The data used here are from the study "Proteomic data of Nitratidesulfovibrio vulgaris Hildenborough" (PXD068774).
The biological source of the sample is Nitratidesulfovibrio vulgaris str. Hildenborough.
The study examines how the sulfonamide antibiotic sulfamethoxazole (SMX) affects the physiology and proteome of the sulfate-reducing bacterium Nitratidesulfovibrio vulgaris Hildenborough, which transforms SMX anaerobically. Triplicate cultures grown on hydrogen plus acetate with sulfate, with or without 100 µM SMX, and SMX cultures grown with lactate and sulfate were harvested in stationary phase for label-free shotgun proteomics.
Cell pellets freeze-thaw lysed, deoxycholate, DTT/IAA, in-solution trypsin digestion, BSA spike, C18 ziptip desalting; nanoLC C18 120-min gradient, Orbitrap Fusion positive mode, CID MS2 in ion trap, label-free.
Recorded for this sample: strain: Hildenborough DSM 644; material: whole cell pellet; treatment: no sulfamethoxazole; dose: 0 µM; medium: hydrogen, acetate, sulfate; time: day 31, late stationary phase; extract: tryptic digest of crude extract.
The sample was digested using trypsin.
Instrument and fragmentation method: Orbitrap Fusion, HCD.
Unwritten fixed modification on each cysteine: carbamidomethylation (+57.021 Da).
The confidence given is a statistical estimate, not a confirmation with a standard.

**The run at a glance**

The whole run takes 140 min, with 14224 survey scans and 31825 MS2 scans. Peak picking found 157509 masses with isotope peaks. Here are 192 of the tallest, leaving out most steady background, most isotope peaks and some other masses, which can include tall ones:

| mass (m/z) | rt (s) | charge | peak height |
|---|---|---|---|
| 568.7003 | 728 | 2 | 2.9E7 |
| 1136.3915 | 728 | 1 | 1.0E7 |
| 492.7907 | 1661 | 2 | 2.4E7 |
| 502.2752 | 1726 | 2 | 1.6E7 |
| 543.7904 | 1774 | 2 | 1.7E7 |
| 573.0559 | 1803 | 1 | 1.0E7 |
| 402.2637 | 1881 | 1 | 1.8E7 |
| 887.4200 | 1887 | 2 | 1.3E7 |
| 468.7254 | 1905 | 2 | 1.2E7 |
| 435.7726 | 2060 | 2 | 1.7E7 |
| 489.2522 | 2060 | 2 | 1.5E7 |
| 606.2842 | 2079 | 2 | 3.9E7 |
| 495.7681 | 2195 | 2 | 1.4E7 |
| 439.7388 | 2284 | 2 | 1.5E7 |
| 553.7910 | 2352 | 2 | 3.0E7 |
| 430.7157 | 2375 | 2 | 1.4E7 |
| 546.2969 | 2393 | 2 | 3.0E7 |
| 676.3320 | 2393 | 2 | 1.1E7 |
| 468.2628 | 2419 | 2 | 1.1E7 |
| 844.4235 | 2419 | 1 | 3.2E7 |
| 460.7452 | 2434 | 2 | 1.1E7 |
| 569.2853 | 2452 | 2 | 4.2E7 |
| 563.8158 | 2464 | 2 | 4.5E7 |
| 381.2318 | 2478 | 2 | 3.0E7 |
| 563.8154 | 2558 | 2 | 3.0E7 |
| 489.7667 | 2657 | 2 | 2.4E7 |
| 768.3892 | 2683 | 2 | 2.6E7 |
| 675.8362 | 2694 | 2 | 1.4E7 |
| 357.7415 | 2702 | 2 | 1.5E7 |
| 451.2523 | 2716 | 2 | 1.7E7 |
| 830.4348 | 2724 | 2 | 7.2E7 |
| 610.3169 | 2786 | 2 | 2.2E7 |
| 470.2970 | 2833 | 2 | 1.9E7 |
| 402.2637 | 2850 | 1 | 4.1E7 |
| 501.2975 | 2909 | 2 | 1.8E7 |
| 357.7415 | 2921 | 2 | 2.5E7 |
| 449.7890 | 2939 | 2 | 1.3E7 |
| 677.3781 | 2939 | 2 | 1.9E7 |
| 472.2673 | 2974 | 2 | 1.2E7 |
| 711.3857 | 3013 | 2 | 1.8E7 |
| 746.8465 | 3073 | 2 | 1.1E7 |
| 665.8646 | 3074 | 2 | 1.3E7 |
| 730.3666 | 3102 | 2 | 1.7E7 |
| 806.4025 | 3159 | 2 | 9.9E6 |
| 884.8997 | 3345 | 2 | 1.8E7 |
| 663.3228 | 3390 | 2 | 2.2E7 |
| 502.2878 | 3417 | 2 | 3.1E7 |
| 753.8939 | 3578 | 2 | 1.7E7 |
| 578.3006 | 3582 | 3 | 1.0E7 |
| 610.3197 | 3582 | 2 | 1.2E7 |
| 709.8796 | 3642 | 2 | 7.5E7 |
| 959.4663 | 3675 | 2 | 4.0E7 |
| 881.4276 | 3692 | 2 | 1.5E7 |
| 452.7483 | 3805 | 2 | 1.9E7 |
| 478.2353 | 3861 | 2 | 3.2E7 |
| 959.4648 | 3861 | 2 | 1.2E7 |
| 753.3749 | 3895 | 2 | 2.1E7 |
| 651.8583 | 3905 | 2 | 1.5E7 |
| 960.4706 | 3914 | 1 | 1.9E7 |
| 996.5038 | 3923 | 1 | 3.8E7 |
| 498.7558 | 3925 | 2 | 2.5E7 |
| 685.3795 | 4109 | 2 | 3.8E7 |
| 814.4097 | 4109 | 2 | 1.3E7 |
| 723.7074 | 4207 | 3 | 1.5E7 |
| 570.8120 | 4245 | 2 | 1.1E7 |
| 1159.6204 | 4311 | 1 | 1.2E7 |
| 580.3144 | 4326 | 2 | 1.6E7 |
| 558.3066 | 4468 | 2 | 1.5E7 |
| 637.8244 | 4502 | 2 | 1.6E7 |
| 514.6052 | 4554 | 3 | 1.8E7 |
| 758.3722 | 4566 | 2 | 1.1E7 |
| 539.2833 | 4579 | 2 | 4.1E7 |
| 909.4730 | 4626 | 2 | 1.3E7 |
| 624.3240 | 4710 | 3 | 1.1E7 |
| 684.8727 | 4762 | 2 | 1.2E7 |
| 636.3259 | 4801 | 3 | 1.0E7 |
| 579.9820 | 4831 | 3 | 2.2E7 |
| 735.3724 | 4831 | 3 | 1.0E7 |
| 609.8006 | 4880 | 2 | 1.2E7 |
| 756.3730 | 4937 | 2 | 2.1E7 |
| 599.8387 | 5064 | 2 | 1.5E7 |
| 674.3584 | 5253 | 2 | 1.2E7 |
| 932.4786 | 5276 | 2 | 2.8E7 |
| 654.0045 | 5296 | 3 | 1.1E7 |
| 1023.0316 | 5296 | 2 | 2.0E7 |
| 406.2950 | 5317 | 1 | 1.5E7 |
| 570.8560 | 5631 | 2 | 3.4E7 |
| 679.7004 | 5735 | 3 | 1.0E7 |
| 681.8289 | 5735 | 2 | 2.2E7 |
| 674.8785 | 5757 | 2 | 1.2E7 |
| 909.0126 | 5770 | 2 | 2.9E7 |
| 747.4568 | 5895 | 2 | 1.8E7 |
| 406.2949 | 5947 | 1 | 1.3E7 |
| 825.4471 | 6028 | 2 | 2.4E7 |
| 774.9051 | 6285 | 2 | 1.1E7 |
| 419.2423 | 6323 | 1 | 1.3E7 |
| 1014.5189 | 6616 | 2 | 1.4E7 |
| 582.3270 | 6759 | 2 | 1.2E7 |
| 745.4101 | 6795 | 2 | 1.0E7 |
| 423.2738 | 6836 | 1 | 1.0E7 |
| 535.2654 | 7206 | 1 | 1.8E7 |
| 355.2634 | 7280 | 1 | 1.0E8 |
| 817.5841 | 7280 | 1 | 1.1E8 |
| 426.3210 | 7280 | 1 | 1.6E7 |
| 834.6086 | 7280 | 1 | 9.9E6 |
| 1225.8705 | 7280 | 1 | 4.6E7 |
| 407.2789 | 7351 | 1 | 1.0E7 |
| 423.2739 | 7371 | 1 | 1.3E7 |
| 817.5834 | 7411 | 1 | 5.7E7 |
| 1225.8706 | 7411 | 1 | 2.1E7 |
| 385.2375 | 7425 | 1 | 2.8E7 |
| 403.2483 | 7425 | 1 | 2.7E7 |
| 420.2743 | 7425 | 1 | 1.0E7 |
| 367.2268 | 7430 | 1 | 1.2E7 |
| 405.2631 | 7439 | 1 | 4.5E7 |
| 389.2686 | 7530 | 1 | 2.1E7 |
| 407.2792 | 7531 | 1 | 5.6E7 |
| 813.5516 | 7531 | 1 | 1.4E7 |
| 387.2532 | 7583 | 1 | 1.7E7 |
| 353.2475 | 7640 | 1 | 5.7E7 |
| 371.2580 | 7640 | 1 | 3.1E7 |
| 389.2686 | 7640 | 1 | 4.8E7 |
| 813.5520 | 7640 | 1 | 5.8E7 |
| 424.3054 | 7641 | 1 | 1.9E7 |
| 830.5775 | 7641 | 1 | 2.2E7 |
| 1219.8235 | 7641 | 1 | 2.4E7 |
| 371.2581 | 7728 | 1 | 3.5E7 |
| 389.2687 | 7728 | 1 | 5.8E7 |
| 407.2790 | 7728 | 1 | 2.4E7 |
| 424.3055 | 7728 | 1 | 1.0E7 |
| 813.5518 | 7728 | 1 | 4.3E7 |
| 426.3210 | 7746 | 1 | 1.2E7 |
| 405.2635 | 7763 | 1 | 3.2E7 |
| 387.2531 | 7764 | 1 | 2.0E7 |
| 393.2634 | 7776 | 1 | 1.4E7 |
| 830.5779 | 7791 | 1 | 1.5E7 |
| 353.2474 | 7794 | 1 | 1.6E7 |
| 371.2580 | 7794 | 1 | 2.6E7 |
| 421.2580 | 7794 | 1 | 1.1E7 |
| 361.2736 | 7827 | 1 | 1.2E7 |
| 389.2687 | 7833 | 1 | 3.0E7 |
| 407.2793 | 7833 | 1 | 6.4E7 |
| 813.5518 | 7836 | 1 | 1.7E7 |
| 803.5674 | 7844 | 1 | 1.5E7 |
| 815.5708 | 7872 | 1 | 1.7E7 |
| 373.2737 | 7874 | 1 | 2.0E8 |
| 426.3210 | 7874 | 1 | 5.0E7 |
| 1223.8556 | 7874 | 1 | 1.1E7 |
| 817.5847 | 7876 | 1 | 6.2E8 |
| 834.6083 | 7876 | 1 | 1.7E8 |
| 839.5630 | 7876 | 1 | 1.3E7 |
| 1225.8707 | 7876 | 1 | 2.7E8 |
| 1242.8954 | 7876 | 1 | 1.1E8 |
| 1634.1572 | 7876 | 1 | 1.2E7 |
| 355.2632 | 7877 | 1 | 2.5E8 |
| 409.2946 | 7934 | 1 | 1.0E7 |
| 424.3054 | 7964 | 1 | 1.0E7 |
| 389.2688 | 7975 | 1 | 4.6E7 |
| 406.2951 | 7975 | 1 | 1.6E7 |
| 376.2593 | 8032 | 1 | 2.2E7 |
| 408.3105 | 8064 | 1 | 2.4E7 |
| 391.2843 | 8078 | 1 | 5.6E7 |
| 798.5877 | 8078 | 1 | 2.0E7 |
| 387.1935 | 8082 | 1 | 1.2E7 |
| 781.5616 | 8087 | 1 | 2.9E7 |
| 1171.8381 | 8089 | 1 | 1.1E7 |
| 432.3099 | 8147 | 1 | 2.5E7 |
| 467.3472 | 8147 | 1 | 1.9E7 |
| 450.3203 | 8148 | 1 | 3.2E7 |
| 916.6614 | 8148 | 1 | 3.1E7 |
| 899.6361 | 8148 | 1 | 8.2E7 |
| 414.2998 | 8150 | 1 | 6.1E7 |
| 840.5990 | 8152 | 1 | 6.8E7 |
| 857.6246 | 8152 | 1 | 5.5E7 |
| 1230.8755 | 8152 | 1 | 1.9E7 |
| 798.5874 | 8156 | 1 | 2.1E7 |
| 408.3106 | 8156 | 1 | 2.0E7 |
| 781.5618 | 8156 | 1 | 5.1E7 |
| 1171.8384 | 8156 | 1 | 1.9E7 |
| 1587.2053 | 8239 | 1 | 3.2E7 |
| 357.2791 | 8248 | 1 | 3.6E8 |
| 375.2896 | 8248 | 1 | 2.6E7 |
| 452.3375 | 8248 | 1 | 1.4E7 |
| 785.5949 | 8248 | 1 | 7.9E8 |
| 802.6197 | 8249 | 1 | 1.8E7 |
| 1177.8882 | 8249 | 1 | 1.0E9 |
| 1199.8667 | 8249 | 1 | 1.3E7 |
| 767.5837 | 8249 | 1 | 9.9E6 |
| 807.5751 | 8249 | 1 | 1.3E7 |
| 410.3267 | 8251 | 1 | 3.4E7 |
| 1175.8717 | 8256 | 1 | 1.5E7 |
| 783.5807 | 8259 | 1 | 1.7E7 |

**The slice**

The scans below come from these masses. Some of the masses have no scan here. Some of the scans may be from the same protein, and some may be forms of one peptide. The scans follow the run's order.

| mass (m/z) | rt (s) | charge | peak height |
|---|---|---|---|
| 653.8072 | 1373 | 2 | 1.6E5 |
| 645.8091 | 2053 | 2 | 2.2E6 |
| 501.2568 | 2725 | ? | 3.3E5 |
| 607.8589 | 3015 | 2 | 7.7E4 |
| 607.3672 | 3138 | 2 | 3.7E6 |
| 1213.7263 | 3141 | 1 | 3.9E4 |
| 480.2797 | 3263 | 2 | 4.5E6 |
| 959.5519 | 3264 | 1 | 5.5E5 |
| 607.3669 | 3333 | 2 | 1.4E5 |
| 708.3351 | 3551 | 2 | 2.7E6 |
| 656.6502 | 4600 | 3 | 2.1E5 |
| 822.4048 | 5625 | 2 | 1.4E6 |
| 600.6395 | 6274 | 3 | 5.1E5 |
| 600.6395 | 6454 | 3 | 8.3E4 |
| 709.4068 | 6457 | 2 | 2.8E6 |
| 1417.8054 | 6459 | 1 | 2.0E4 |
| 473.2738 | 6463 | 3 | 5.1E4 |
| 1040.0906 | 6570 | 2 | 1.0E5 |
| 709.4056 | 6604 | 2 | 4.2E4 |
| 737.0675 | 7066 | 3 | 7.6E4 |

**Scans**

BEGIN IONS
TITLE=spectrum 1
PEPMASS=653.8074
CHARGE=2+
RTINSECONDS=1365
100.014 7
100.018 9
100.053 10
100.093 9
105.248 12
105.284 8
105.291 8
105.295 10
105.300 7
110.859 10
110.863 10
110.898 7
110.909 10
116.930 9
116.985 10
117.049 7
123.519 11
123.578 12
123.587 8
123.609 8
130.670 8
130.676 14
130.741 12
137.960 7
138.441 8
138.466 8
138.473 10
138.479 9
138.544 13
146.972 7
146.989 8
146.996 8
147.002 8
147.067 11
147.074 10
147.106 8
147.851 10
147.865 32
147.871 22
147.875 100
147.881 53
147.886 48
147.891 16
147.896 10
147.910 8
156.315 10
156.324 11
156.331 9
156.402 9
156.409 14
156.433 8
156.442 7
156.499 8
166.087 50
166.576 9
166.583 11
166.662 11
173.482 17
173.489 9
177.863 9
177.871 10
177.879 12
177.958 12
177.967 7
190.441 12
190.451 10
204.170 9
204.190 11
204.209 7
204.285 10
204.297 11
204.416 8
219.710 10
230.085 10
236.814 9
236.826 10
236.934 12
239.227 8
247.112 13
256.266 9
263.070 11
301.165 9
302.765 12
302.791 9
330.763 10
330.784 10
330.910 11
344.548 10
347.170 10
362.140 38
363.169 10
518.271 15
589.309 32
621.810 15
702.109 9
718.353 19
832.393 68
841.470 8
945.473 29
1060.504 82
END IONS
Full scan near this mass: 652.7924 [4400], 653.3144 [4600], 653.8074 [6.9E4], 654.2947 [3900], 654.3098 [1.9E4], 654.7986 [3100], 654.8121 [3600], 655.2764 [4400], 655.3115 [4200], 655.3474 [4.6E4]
What each peak is: 1060.504 y10, 832.393 y8, 362.140 b3, 589.309 y6, 945.473 y9, 718.353 y7, 518.271 y5, 621.810 p-CH4SO(2+), 247.112 b2
Potential peptides:
1) VM(ox)DINEATAGNR, 99%
Protein: Ech hydrogenase, subunit EchE, putative (DVU_0430, Q72EY8)

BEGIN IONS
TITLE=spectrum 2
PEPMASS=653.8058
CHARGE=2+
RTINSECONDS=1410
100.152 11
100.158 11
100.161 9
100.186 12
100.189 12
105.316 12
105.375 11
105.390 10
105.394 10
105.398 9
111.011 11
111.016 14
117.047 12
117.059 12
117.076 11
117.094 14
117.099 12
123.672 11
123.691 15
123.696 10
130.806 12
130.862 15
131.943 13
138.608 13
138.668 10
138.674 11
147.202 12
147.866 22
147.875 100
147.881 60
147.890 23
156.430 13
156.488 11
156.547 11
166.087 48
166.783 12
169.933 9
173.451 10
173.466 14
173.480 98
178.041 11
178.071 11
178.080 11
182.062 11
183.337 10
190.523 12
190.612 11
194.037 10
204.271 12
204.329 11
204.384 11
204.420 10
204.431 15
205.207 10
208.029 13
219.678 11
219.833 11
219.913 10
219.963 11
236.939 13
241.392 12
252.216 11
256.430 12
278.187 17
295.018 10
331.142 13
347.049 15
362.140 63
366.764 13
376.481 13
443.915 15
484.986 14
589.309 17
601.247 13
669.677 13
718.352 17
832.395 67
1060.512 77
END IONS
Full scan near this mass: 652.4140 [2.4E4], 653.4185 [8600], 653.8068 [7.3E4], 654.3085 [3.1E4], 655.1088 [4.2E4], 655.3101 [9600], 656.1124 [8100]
The same precursor as scan 1. The peaks in common include scan 1's b3, y6, y7, y8 and y10.
What each peak is: 1060.512 y10, 832.395 y8, 362.140 b3, 718.352 y7, 589.309 y6
Potential peptides:
1) VM(ox)DINEATAGNR, 90%
Protein: Ech hydrogenase, subunit EchE, putative (DVU_0430, Q72EY8)

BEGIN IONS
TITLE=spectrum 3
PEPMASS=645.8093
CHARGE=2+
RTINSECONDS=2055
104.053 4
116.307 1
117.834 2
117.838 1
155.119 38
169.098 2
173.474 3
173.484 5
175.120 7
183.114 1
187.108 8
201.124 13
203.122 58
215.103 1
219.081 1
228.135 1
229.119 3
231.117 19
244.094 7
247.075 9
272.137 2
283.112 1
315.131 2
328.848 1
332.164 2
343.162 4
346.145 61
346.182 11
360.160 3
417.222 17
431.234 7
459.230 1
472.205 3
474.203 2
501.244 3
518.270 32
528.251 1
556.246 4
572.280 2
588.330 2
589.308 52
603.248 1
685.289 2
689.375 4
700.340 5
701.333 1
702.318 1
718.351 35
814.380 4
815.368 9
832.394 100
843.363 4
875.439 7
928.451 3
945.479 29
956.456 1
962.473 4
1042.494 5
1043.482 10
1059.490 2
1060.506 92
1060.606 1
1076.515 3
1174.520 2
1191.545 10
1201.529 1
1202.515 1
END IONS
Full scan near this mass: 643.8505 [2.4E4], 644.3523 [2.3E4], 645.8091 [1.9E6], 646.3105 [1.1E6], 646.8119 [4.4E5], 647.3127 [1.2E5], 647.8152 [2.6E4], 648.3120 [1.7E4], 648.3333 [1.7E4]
Against scan 2, this peptide measures about 15.99 Da lighter. Shared peaks include scan 2's y6, y7, y8 and y10. Moved by the same mass: that scan's b3 to 346.145.
What each peak is: 832.394 y8, 1060.506 y10, 346.145 b3, 203.122 a2, 589.308 y6, 718.351 y7, 518.270 y5, 945.479 y9, 231.117 b2, 417.222 y4, 201.124 internal DI-CO, 346.182 y3, 1191.545 y11, 1043.482 y10-NH3, 815.368 y8-NH3, 247.075 internal MD, 175.120 y1, 431.234 a4, 244.094 internal NE, 700.340 y7-H2O, 1042.494 y10-H2O, 104.053 M immonium, 343.162 internal DIN, 814.380 y8-H2O, 556.246 b5-NH3, 229.119 internal DI, 928.451 y9-NH3, 360.160 internal MDI, 501.244 y5-NH3, 472.205 internal DINE, 315.131 internal NEA, 1174.520 y11-NH3, 272.137 y2-NH3, 474.203 internal MDIN, 685.289 b6-NH3, 572.280 y6-NH3, 702.318 b6, 228.135 internal IN, 459.230 b4, 219.081 internal MD-CO
Potential peptides:
1) VMDINEATAGNR, 99%
Protein: Ech hydrogenase, subunit EchE, putative (DVU_0430, Q72EY8)

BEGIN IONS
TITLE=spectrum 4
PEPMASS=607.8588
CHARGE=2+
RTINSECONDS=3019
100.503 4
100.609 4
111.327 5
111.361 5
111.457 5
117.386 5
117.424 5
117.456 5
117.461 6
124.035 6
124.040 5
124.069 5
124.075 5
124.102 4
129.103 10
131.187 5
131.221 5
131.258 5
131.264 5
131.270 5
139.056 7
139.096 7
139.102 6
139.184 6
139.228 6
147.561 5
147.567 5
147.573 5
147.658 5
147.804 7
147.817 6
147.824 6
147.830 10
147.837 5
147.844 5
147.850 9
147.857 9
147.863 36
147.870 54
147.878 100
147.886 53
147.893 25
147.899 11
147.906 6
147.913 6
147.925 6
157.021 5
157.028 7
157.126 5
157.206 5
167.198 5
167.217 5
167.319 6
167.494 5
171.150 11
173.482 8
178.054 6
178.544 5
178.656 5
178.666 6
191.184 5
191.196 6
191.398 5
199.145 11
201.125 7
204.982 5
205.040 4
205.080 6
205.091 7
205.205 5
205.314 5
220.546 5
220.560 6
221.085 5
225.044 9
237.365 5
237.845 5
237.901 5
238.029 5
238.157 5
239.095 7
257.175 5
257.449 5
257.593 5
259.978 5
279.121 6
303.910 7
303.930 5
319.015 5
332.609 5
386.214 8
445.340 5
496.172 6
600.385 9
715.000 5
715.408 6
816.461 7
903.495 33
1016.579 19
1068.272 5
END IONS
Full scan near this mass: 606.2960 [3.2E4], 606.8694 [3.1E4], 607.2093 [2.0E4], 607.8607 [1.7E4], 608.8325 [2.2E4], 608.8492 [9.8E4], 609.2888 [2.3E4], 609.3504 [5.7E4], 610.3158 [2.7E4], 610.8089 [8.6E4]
What each peak is: 903.495 y9, 1016.579 y10, 171.150 a2, 199.145 b2, 600.385 y6, 816.461 y8, 715.408 y7
Potential peptides:
1) VVISTN(deam)IVGGVR, 80%
Protein: Ech hydrogenase, subunit EchE, putative (DVU_0430, Q72EY8), if the peptide is right

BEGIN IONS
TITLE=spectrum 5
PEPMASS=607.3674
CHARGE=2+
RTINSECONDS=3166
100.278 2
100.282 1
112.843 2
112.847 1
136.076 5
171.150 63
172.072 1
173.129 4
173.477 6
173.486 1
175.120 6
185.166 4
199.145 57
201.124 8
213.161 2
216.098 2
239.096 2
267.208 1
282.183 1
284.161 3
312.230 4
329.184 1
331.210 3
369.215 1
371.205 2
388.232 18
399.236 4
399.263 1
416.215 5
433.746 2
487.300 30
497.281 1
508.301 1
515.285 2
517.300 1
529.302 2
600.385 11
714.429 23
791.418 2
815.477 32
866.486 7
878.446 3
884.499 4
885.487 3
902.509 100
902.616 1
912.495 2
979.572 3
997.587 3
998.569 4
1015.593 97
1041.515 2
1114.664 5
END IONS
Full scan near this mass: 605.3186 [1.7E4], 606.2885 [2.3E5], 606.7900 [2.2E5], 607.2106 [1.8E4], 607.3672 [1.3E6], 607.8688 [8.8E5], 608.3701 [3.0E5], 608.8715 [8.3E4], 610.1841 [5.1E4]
What each peak is: 902.509 y9, 1015.593 y10, 171.150 a2, 199.145 b2, 815.477 y8, 487.300 y5, 714.429 y7, 388.232 y4, 600.385 y6, 201.124 internal IS, 175.120 y1, 416.215 internal ISTN, 1114.664 y11, 998.569 y10-NH3, 185.166 internal VI-CO, 312.230 b3, 399.236 y8-H2O(2+), 173.129 internal IS-CO, 884.499 y9-H2O, 331.210 y3, 885.487 y9-NH3, 997.587 y10-H2O, 371.205 y4-NH3, 213.161 internal VI, 216.098 internal TN, 329.184 internal TNI, 399.263 b4, 508.301 y10(2+)
Potential peptides:
1) VVISTNIVGGVR, 99%
Protein: Ech hydrogenase, subunit EchE, putative (DVU_0430, Q72EY8)

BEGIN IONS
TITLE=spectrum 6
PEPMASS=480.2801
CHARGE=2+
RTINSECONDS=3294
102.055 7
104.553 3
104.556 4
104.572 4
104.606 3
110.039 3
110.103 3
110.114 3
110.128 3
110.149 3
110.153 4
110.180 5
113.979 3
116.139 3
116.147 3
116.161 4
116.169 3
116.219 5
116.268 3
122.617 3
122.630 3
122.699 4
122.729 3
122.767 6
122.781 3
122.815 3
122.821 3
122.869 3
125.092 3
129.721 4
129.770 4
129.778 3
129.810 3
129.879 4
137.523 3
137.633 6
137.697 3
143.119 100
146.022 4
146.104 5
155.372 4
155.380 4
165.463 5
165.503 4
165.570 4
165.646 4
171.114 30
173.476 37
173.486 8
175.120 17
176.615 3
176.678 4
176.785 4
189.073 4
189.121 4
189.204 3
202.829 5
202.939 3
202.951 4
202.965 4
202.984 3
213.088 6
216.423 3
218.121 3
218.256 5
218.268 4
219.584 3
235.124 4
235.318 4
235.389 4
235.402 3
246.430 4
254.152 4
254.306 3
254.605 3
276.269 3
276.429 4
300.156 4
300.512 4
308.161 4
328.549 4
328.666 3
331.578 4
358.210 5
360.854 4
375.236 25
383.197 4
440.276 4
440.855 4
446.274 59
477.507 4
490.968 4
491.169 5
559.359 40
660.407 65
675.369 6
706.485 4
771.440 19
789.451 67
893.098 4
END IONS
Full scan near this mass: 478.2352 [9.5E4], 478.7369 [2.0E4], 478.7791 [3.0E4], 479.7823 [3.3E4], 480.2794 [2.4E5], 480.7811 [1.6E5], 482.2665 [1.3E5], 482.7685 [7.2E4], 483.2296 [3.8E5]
What each peak is: 143.119 a2, 789.451 y7, 660.407 y6, 446.274 y4, 559.359 y5, 171.114 b2, 375.236 y3, 771.440 y7-H2O, 175.120 y1, 102.055 E immonium, 358.210 y3-NH3, 300.156 b3, 383.197 b4-H2O
Potential peptides:
1) GLETLASIR, 99%
Protein: Ech hydrogenase, subunit EchE, putative (DVU_0430, Q72EY8)

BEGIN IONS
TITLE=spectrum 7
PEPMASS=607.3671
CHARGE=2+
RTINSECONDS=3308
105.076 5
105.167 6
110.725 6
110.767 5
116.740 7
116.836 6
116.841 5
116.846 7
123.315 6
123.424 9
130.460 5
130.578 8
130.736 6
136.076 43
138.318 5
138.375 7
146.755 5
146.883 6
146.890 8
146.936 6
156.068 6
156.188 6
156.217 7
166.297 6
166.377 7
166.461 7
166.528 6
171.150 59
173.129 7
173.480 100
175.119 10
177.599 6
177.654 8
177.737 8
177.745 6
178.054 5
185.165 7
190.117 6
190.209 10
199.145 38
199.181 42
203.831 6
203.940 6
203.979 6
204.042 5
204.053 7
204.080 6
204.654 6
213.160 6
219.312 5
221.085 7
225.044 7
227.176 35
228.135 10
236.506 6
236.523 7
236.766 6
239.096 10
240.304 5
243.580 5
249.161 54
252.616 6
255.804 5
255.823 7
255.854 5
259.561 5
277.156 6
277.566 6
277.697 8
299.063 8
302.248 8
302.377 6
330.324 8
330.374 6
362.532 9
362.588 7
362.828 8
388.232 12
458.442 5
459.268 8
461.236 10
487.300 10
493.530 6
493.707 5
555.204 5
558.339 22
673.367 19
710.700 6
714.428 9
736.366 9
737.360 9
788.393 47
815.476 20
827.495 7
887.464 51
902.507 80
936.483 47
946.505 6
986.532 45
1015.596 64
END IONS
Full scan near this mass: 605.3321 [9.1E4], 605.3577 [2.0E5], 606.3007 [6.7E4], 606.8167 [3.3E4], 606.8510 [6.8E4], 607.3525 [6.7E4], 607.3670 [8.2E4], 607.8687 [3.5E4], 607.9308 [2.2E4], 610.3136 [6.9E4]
Same precursor as scan 5, but 2 min later. The peaks in common include scan 5's b2, y1, y4, y5, y7, y8, y9 and y10.
What each peak is: 902.507 y9, 1015.596 y10, 171.150 a2, 199.145 b2, 815.476 y8, 388.232 y4, 487.300 y5, 175.119 y1, 714.428 y7
Potential peptides:
1) VVISTNIVGGVR, 99%
Protein: Ech hydrogenase, subunit EchE, putative (DVU_0430, Q72EY8)
Further peaks fit a co-eluting peptide: LLVVDDVAVNR/2 at m/z 606.85, with 227.176 b2, 459.268 y4, 558.339 y5, 673.367 y6, 788.393 y7, 887.464 y8, 986.532 y9

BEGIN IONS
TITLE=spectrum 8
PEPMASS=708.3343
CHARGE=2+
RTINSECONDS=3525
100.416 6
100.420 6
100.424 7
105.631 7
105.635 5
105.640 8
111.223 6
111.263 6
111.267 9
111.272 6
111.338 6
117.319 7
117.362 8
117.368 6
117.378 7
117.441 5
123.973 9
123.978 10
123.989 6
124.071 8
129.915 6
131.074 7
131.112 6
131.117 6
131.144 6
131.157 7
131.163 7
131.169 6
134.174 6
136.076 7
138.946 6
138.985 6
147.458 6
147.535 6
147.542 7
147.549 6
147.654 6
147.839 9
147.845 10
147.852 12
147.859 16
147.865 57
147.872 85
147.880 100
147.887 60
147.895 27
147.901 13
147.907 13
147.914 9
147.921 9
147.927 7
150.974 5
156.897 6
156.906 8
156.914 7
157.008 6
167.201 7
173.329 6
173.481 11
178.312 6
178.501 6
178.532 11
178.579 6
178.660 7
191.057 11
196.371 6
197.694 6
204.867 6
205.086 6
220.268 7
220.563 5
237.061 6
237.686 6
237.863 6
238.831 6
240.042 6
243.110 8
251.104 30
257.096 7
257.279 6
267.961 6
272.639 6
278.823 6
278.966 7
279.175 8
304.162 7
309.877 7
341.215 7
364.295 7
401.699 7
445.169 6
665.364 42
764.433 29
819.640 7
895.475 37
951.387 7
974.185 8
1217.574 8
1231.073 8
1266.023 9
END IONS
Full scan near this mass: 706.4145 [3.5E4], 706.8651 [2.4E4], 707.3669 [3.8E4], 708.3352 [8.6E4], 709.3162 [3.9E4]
What each peak is: 665.364 y5, 895.475 y7, 251.104 a2, 764.433 y6, 304.162 y2, 136.076 Y immonium
Potential peptides:
1) DYNQMVYVVER, 90%
Protein: Ech hydrogenase, subunit EchE, putative (DVU_0430, Q72EY8)

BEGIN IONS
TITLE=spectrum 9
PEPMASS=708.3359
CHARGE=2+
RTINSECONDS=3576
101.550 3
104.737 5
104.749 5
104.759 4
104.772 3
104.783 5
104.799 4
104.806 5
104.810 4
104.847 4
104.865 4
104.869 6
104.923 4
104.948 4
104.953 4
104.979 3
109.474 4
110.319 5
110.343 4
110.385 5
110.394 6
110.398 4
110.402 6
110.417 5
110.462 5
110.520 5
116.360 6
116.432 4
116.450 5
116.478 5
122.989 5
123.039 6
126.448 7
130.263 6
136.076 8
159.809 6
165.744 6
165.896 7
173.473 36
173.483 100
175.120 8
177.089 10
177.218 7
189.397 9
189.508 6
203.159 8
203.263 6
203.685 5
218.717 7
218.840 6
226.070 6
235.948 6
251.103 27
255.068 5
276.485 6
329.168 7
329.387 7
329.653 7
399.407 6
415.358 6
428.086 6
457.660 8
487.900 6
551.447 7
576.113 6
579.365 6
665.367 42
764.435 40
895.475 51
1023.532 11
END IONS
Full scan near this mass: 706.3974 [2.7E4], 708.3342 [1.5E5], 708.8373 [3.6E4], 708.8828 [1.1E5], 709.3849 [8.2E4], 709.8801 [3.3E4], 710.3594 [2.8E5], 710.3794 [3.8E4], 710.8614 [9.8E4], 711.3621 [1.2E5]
Same precursor as scan 8. The peaks in common include scan 8's y5, y6 and y7.
What each peak is: 895.475 y7, 665.367 y5, 764.435 y6, 251.103 a2, 1023.532 y8, 136.076 Y immonium, 175.120 y1
Potential peptides:
1) DYNQMVYVVER, 99%
Protein: Ech hydrogenase, subunit EchE, putative (DVU_0430, Q72EY8)

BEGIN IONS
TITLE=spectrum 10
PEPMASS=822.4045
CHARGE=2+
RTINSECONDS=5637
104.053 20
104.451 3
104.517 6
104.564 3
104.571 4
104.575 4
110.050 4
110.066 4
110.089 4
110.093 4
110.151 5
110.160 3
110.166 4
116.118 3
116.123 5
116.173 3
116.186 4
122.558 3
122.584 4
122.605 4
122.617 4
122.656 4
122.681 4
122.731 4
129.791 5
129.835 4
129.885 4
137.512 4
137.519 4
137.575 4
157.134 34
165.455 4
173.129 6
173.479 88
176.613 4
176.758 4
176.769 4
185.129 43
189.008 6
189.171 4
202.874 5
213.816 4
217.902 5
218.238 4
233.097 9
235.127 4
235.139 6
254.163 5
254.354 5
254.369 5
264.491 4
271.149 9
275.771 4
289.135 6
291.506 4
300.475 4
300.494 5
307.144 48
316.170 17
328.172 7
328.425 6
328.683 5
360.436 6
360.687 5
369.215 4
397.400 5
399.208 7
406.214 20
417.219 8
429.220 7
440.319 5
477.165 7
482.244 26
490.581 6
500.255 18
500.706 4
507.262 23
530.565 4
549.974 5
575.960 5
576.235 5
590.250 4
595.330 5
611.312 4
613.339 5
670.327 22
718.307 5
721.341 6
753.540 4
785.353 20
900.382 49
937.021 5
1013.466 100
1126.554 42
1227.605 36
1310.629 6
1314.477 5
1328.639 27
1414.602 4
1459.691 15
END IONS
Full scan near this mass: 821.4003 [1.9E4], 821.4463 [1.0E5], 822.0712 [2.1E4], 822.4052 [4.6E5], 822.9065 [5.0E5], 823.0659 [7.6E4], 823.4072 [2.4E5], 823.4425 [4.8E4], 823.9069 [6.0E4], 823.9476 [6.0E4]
What each peak is: 1013.466 y8, 900.382 y7, 307.144 y2, 185.129 b2, 1126.554 y9, 1227.605 y10, 157.134 a2, 1328.639 y11, 507.262 y4, 670.327 y5, 406.214 y3, 785.353 y6, 104.053 M immonium, 500.255 b5-H2O, 316.170 b3, 1459.691 y12, 233.097 internal MT, 417.219 b4, 399.208 b4-H2O, 721.341 y12-H2O(2+), 1310.629 y11-H2O, 289.135 y2-H2O, 613.339 b6-H2O
Potential peptides:
1) ALMTTILDDYTVCK, 99%
Protein: Ech hydrogenase, subunit EchE, putative (DVU_0430, Q72EY8)

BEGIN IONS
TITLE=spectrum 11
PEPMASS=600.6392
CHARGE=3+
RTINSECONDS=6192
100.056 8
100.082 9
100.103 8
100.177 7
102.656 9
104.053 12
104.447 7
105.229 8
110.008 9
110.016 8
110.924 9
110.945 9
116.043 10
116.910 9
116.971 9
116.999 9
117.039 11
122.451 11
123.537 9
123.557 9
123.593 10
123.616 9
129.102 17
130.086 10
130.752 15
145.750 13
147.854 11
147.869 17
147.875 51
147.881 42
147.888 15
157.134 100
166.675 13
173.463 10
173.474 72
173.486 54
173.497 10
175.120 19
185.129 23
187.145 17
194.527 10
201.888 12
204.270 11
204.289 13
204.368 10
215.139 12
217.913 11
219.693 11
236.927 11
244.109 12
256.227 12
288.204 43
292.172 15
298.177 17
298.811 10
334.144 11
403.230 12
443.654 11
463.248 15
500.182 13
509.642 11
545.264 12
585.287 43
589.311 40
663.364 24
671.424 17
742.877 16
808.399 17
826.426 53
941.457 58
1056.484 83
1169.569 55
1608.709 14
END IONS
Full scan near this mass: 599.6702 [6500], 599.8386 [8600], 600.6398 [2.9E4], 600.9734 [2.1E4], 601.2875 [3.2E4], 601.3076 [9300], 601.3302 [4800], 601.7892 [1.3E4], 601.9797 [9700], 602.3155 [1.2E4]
Relative to scan 10, this peptide measures about 156.10 Da heavier. Shared peaks include that scan's b2. Moved by the same mass: scan 10's y2 to 463.248 (y3 here), y4 to 663.364 (y5 here), y5 to 826.426 (y6 here), y6 to 941.457 (y7 here), y7 to 1056.484 (y8 here).
What each peak is: 157.134 a2, 1056.484 y8, 941.457 y7, 1169.569 y9, 826.426 y6, 585.287 y9(2+), 663.364 y5, 185.129 b2, 175.120 y1, 808.399 y13(2+), 742.877 y12(2+), 463.248 y3, 104.053 M immonium, 334.144 internal MTT
Potential peptides:
1) ALMTTILDDYTVCKR, 99%
Protein: Ech hydrogenase, subunit EchE, putative (DVU_0430, Q72EY8)

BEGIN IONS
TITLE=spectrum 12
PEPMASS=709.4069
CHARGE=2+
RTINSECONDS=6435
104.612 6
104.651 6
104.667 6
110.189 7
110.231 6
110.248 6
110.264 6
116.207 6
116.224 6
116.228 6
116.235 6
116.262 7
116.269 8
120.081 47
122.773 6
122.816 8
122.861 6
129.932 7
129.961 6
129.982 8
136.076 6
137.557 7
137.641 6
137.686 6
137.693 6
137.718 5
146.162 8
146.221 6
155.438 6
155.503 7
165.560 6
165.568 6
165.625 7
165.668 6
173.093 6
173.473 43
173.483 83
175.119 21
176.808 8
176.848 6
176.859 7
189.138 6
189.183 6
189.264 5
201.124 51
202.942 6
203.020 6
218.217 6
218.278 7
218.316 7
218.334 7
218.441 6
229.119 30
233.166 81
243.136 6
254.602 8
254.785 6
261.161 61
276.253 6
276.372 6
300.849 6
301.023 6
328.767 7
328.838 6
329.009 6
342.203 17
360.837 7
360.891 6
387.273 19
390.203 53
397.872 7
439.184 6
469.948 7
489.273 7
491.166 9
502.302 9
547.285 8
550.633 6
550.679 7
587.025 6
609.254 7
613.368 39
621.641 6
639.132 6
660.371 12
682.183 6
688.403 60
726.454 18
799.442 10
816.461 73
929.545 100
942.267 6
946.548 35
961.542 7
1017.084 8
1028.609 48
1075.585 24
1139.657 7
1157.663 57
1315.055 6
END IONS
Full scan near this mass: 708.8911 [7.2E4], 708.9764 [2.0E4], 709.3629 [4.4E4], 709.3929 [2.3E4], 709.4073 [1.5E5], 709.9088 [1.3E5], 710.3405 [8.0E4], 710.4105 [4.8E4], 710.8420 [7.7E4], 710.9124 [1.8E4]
What each peak is: 929.545 y8, 233.166 a2, 816.461 y7, 261.161 b2, 688.403 y6, 1157.663 y10, 390.203 b3, 201.124 internal EV-CO, 1028.609 y9, 120.081 F immonium, 229.119 internal EV, 175.119 y1, 387.273 y3, 342.203 internal LEV, 799.442 b7-H2O, 502.302 y4, 489.273 b4, 1139.657 y10-H2O, 243.136 internal LE
Potential peptides:
1) FLEVLQSVDLVR, 99%
Protein: Ech hydrogenase, subunit EchE, putative (DVU_0430, Q72EY8)

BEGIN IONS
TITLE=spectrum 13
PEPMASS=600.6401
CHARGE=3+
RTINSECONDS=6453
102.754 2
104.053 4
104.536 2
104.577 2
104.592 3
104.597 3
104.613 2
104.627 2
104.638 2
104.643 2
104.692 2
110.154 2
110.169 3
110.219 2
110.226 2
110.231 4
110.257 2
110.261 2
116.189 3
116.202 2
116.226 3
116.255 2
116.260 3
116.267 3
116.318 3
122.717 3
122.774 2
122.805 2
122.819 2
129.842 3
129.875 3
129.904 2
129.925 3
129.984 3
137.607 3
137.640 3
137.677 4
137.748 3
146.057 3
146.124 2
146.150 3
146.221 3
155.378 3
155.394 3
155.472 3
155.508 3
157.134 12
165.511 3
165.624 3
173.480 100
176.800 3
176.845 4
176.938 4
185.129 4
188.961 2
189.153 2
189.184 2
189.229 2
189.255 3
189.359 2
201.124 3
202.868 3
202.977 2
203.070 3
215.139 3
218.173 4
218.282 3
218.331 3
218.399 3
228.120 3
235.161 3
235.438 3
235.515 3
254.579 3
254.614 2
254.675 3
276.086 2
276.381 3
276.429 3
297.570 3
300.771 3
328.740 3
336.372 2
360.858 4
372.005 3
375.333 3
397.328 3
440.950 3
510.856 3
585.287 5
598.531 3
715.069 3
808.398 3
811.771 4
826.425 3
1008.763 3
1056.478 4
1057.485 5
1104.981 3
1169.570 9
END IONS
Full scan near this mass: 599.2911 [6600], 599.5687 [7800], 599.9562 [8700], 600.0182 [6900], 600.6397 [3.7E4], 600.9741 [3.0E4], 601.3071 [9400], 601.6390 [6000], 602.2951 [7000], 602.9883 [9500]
Same precursor as scan 11, but 4 min later. Shared peaks include that scan's b2, y6, y8, y9, y9(2+) and y13(2+).
What each peak is: 157.134 a2, 1169.570 y9, 585.287 y9(2+), 1057.485 y8 M+1, 104.053 M immonium, 1056.478 y8, 185.129 b2, 826.425 y6, 808.398 y13(2+)
Potential peptides:
1) ALMTTILDDYTVCKR, 90%
Protein: Ech hydrogenase, subunit EchE, putative (DVU_0430, Q72EY8)

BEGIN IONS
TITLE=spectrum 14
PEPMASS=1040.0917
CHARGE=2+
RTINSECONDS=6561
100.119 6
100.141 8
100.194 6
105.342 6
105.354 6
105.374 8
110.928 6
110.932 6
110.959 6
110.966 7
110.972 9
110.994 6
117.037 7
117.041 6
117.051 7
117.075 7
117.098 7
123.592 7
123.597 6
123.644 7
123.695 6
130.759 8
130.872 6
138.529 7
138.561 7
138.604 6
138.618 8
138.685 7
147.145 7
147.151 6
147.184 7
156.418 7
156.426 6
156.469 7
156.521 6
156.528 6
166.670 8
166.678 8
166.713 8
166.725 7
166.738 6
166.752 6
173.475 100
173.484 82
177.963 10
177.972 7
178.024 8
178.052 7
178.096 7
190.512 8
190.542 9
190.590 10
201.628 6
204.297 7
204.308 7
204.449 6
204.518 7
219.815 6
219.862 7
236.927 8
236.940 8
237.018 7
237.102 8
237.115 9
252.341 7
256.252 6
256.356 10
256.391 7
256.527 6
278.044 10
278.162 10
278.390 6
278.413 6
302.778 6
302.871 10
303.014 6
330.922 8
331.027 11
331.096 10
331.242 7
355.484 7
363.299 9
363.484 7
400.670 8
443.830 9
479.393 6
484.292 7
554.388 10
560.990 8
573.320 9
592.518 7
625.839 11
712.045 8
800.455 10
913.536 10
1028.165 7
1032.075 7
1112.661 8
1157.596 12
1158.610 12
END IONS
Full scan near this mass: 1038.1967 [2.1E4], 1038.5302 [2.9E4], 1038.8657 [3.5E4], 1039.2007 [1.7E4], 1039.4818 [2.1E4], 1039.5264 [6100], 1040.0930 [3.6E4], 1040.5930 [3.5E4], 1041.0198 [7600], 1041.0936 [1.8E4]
What each peak is: 913.536 y9, 800.455 y8, 573.320 y5
Potential peptides:
1) GVGVLTAQQAIQLGAVGPMLR, 60%
Protein: Ech hydrogenase, subunit EchE, putative (DVU_0430, Q72EY8), if the peptide is right

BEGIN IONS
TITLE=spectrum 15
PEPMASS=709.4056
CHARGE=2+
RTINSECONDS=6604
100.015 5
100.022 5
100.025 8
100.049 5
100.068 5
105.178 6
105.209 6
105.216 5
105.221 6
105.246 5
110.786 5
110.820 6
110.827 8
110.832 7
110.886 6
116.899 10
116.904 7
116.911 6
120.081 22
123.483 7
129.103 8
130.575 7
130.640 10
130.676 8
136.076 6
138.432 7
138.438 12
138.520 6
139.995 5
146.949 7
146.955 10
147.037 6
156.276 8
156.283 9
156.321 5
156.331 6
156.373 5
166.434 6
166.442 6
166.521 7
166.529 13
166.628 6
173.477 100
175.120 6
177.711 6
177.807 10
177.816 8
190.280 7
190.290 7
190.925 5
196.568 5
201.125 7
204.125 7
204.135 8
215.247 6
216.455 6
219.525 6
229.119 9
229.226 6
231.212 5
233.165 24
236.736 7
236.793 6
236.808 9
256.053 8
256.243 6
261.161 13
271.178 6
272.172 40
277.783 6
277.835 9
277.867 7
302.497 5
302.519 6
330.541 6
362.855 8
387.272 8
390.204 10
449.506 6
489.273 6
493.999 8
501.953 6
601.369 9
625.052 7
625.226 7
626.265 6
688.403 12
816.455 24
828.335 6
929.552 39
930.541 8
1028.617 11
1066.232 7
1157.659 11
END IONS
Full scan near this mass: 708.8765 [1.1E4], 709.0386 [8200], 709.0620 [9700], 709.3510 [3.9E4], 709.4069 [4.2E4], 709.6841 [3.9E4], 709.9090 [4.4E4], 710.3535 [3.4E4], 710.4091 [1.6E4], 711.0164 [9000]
Same precursor as scan 12, but 3 min later. Recurring here: that scan's b4, y1, y3, y6, y7, y8, y9 and y10.
What each peak is: 929.552 y8, 233.165 a2, 816.455 y7, 120.081 F immonium, 261.161 b2, 688.403 y6, 1028.617 y9, 1157.659 y10, 390.204 b3, 601.369 y5, 387.272 y3, 175.120 y1, 489.273 b4
Potential peptides:
1) FLEVLQSVDLVR, 99%
Protein: Ech hydrogenase, subunit EchE, putative (DVU_0430, Q72EY8)

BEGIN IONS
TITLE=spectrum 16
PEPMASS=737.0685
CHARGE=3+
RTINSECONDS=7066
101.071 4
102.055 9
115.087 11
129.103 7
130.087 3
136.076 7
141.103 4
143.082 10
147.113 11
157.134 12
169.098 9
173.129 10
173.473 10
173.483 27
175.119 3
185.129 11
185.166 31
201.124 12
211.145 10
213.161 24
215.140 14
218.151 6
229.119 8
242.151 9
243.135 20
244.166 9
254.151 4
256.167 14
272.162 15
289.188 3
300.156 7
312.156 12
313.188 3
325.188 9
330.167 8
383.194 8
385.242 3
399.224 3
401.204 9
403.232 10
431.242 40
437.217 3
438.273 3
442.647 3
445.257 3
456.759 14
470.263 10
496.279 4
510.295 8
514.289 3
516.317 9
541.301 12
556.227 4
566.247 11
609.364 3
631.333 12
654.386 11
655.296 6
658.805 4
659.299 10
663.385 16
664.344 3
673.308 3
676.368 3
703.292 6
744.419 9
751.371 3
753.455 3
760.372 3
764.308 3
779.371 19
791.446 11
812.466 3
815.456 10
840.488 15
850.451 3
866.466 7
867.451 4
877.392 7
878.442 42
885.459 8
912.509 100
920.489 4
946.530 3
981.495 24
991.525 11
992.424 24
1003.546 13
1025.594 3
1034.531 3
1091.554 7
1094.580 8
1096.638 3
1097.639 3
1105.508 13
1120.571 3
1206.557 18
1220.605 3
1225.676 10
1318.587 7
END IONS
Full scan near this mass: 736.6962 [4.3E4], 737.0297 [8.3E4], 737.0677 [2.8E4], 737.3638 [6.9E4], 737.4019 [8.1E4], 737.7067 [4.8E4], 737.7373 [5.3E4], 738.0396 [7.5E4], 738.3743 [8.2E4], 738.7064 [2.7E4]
What each peak is: 912.509 y8, 185.166 a2, 213.161 b2, 456.759 y8(2+), 631.333 y5, 312.156 internal ETV-H2O, 1225.676 y11, 815.456 y7, 102.055 E immonium, 242.151 internal ALG, 744.419 y6, 330.167 internal ETV, 885.459 b8, 136.076 Y immonium, 867.451 b8-H2O, 1025.594 y9, 175.119 y1, 399.224 internal VVEA, 1097.639 y10 M+1, 1096.638 y10
Potential peptides:
1) LVVEDETVVEAIPALGYVHR, 99%
Protein: Ech hydrogenase, subunit EchE, putative (DVU_0430, Q72EY8)
Further peaks fit a co-eluting peptide: LGEHNIDVLEGNEQFINAAK/3 at m/z 737.71, with 147.113 y1, 218.151 y2, 289.188 y3, 300.156 b3, 403.232 y4, 437.217 b4, 516.317 y5, 663.385 y6, 664.344 b6, 779.371 b7, 791.446 y7, 878.442 b8, 920.489 y8, 991.525 b9, 1034.531 y9, 1091.554 y10, 1120.571 b10

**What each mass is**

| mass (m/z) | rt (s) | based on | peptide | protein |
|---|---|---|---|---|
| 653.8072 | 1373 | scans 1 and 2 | VM(ox)DINEATAGNR | Ech hydrogenase, subunit EchE, putative (Q72EY8) |
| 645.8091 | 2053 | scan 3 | VMDINEATAGNR | Ech hydrogenase, subunit EchE, putative (Q72EY8) |
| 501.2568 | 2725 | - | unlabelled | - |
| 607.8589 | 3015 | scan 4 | VVISTN(deam)IVGGVR (uncertain) | Ech hydrogenase, subunit EchE, putative (Q72EY8), if the peptide is right |
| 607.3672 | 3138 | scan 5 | VVISTNIVGGVR | Ech hydrogenase, subunit EchE, putative (Q72EY8) |
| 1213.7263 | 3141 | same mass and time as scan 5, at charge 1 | VVISTNIVGGVR | Ech hydrogenase, subunit EchE, putative (Q72EY8) |
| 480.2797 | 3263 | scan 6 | GLETLASIR | Ech hydrogenase, subunit EchE, putative (Q72EY8) |
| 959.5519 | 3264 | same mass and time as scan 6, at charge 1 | GLETLASIR | Ech hydrogenase, subunit EchE, putative (Q72EY8) |
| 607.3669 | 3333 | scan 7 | VVISTNIVGGVR | Ech hydrogenase, subunit EchE, putative (Q72EY8) |
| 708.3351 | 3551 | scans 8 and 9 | DYNQMVYVVER | Ech hydrogenase, subunit EchE, putative (Q72EY8) |
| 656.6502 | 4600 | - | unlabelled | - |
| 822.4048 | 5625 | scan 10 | ALMTTILDDYTVCK | Ech hydrogenase, subunit EchE, putative (Q72EY8) |
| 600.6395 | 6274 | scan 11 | ALMTTILDDYTVCKR | Ech hydrogenase, subunit EchE, putative (Q72EY8) |
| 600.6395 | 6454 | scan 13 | ALMTTILDDYTVCKR | Ech hydrogenase, subunit EchE, putative (Q72EY8) |
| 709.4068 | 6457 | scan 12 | FLEVLQSVDLVR | Ech hydrogenase, subunit EchE, putative (Q72EY8) |
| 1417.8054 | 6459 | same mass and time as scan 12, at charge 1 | FLEVLQSVDLVR | Ech hydrogenase, subunit EchE, putative (Q72EY8) |
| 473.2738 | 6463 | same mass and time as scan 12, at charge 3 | FLEVLQSVDLVR | Ech hydrogenase, subunit EchE, putative (Q72EY8) |
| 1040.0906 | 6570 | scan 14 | GVGVLTAQQAIQLGAVGPMLR (uncertain) | Ech hydrogenase, subunit EchE, putative (Q72EY8), if the peptide is right |
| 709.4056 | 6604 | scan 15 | FLEVLQSVDLVR | Ech hydrogenase, subunit EchE, putative (Q72EY8) |
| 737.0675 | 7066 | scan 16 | LVVEDETVVEAIPALGYVHR | Ech hydrogenase, subunit EchE, putative (Q72EY8) |

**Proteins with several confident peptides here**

- Scans 1, 2, 3, 5, 6, 7, 8, 9, 10, 11, 12, 13, 15 and 16: 8 peptides of Ech hydrogenase, subunit EchE, putative (DVU_0430, Q72EY8). These scans cover residues 23-62, 134-157, 181-195 and 257-268 of its 358 residues. Scans 4 and 14 may belong here too.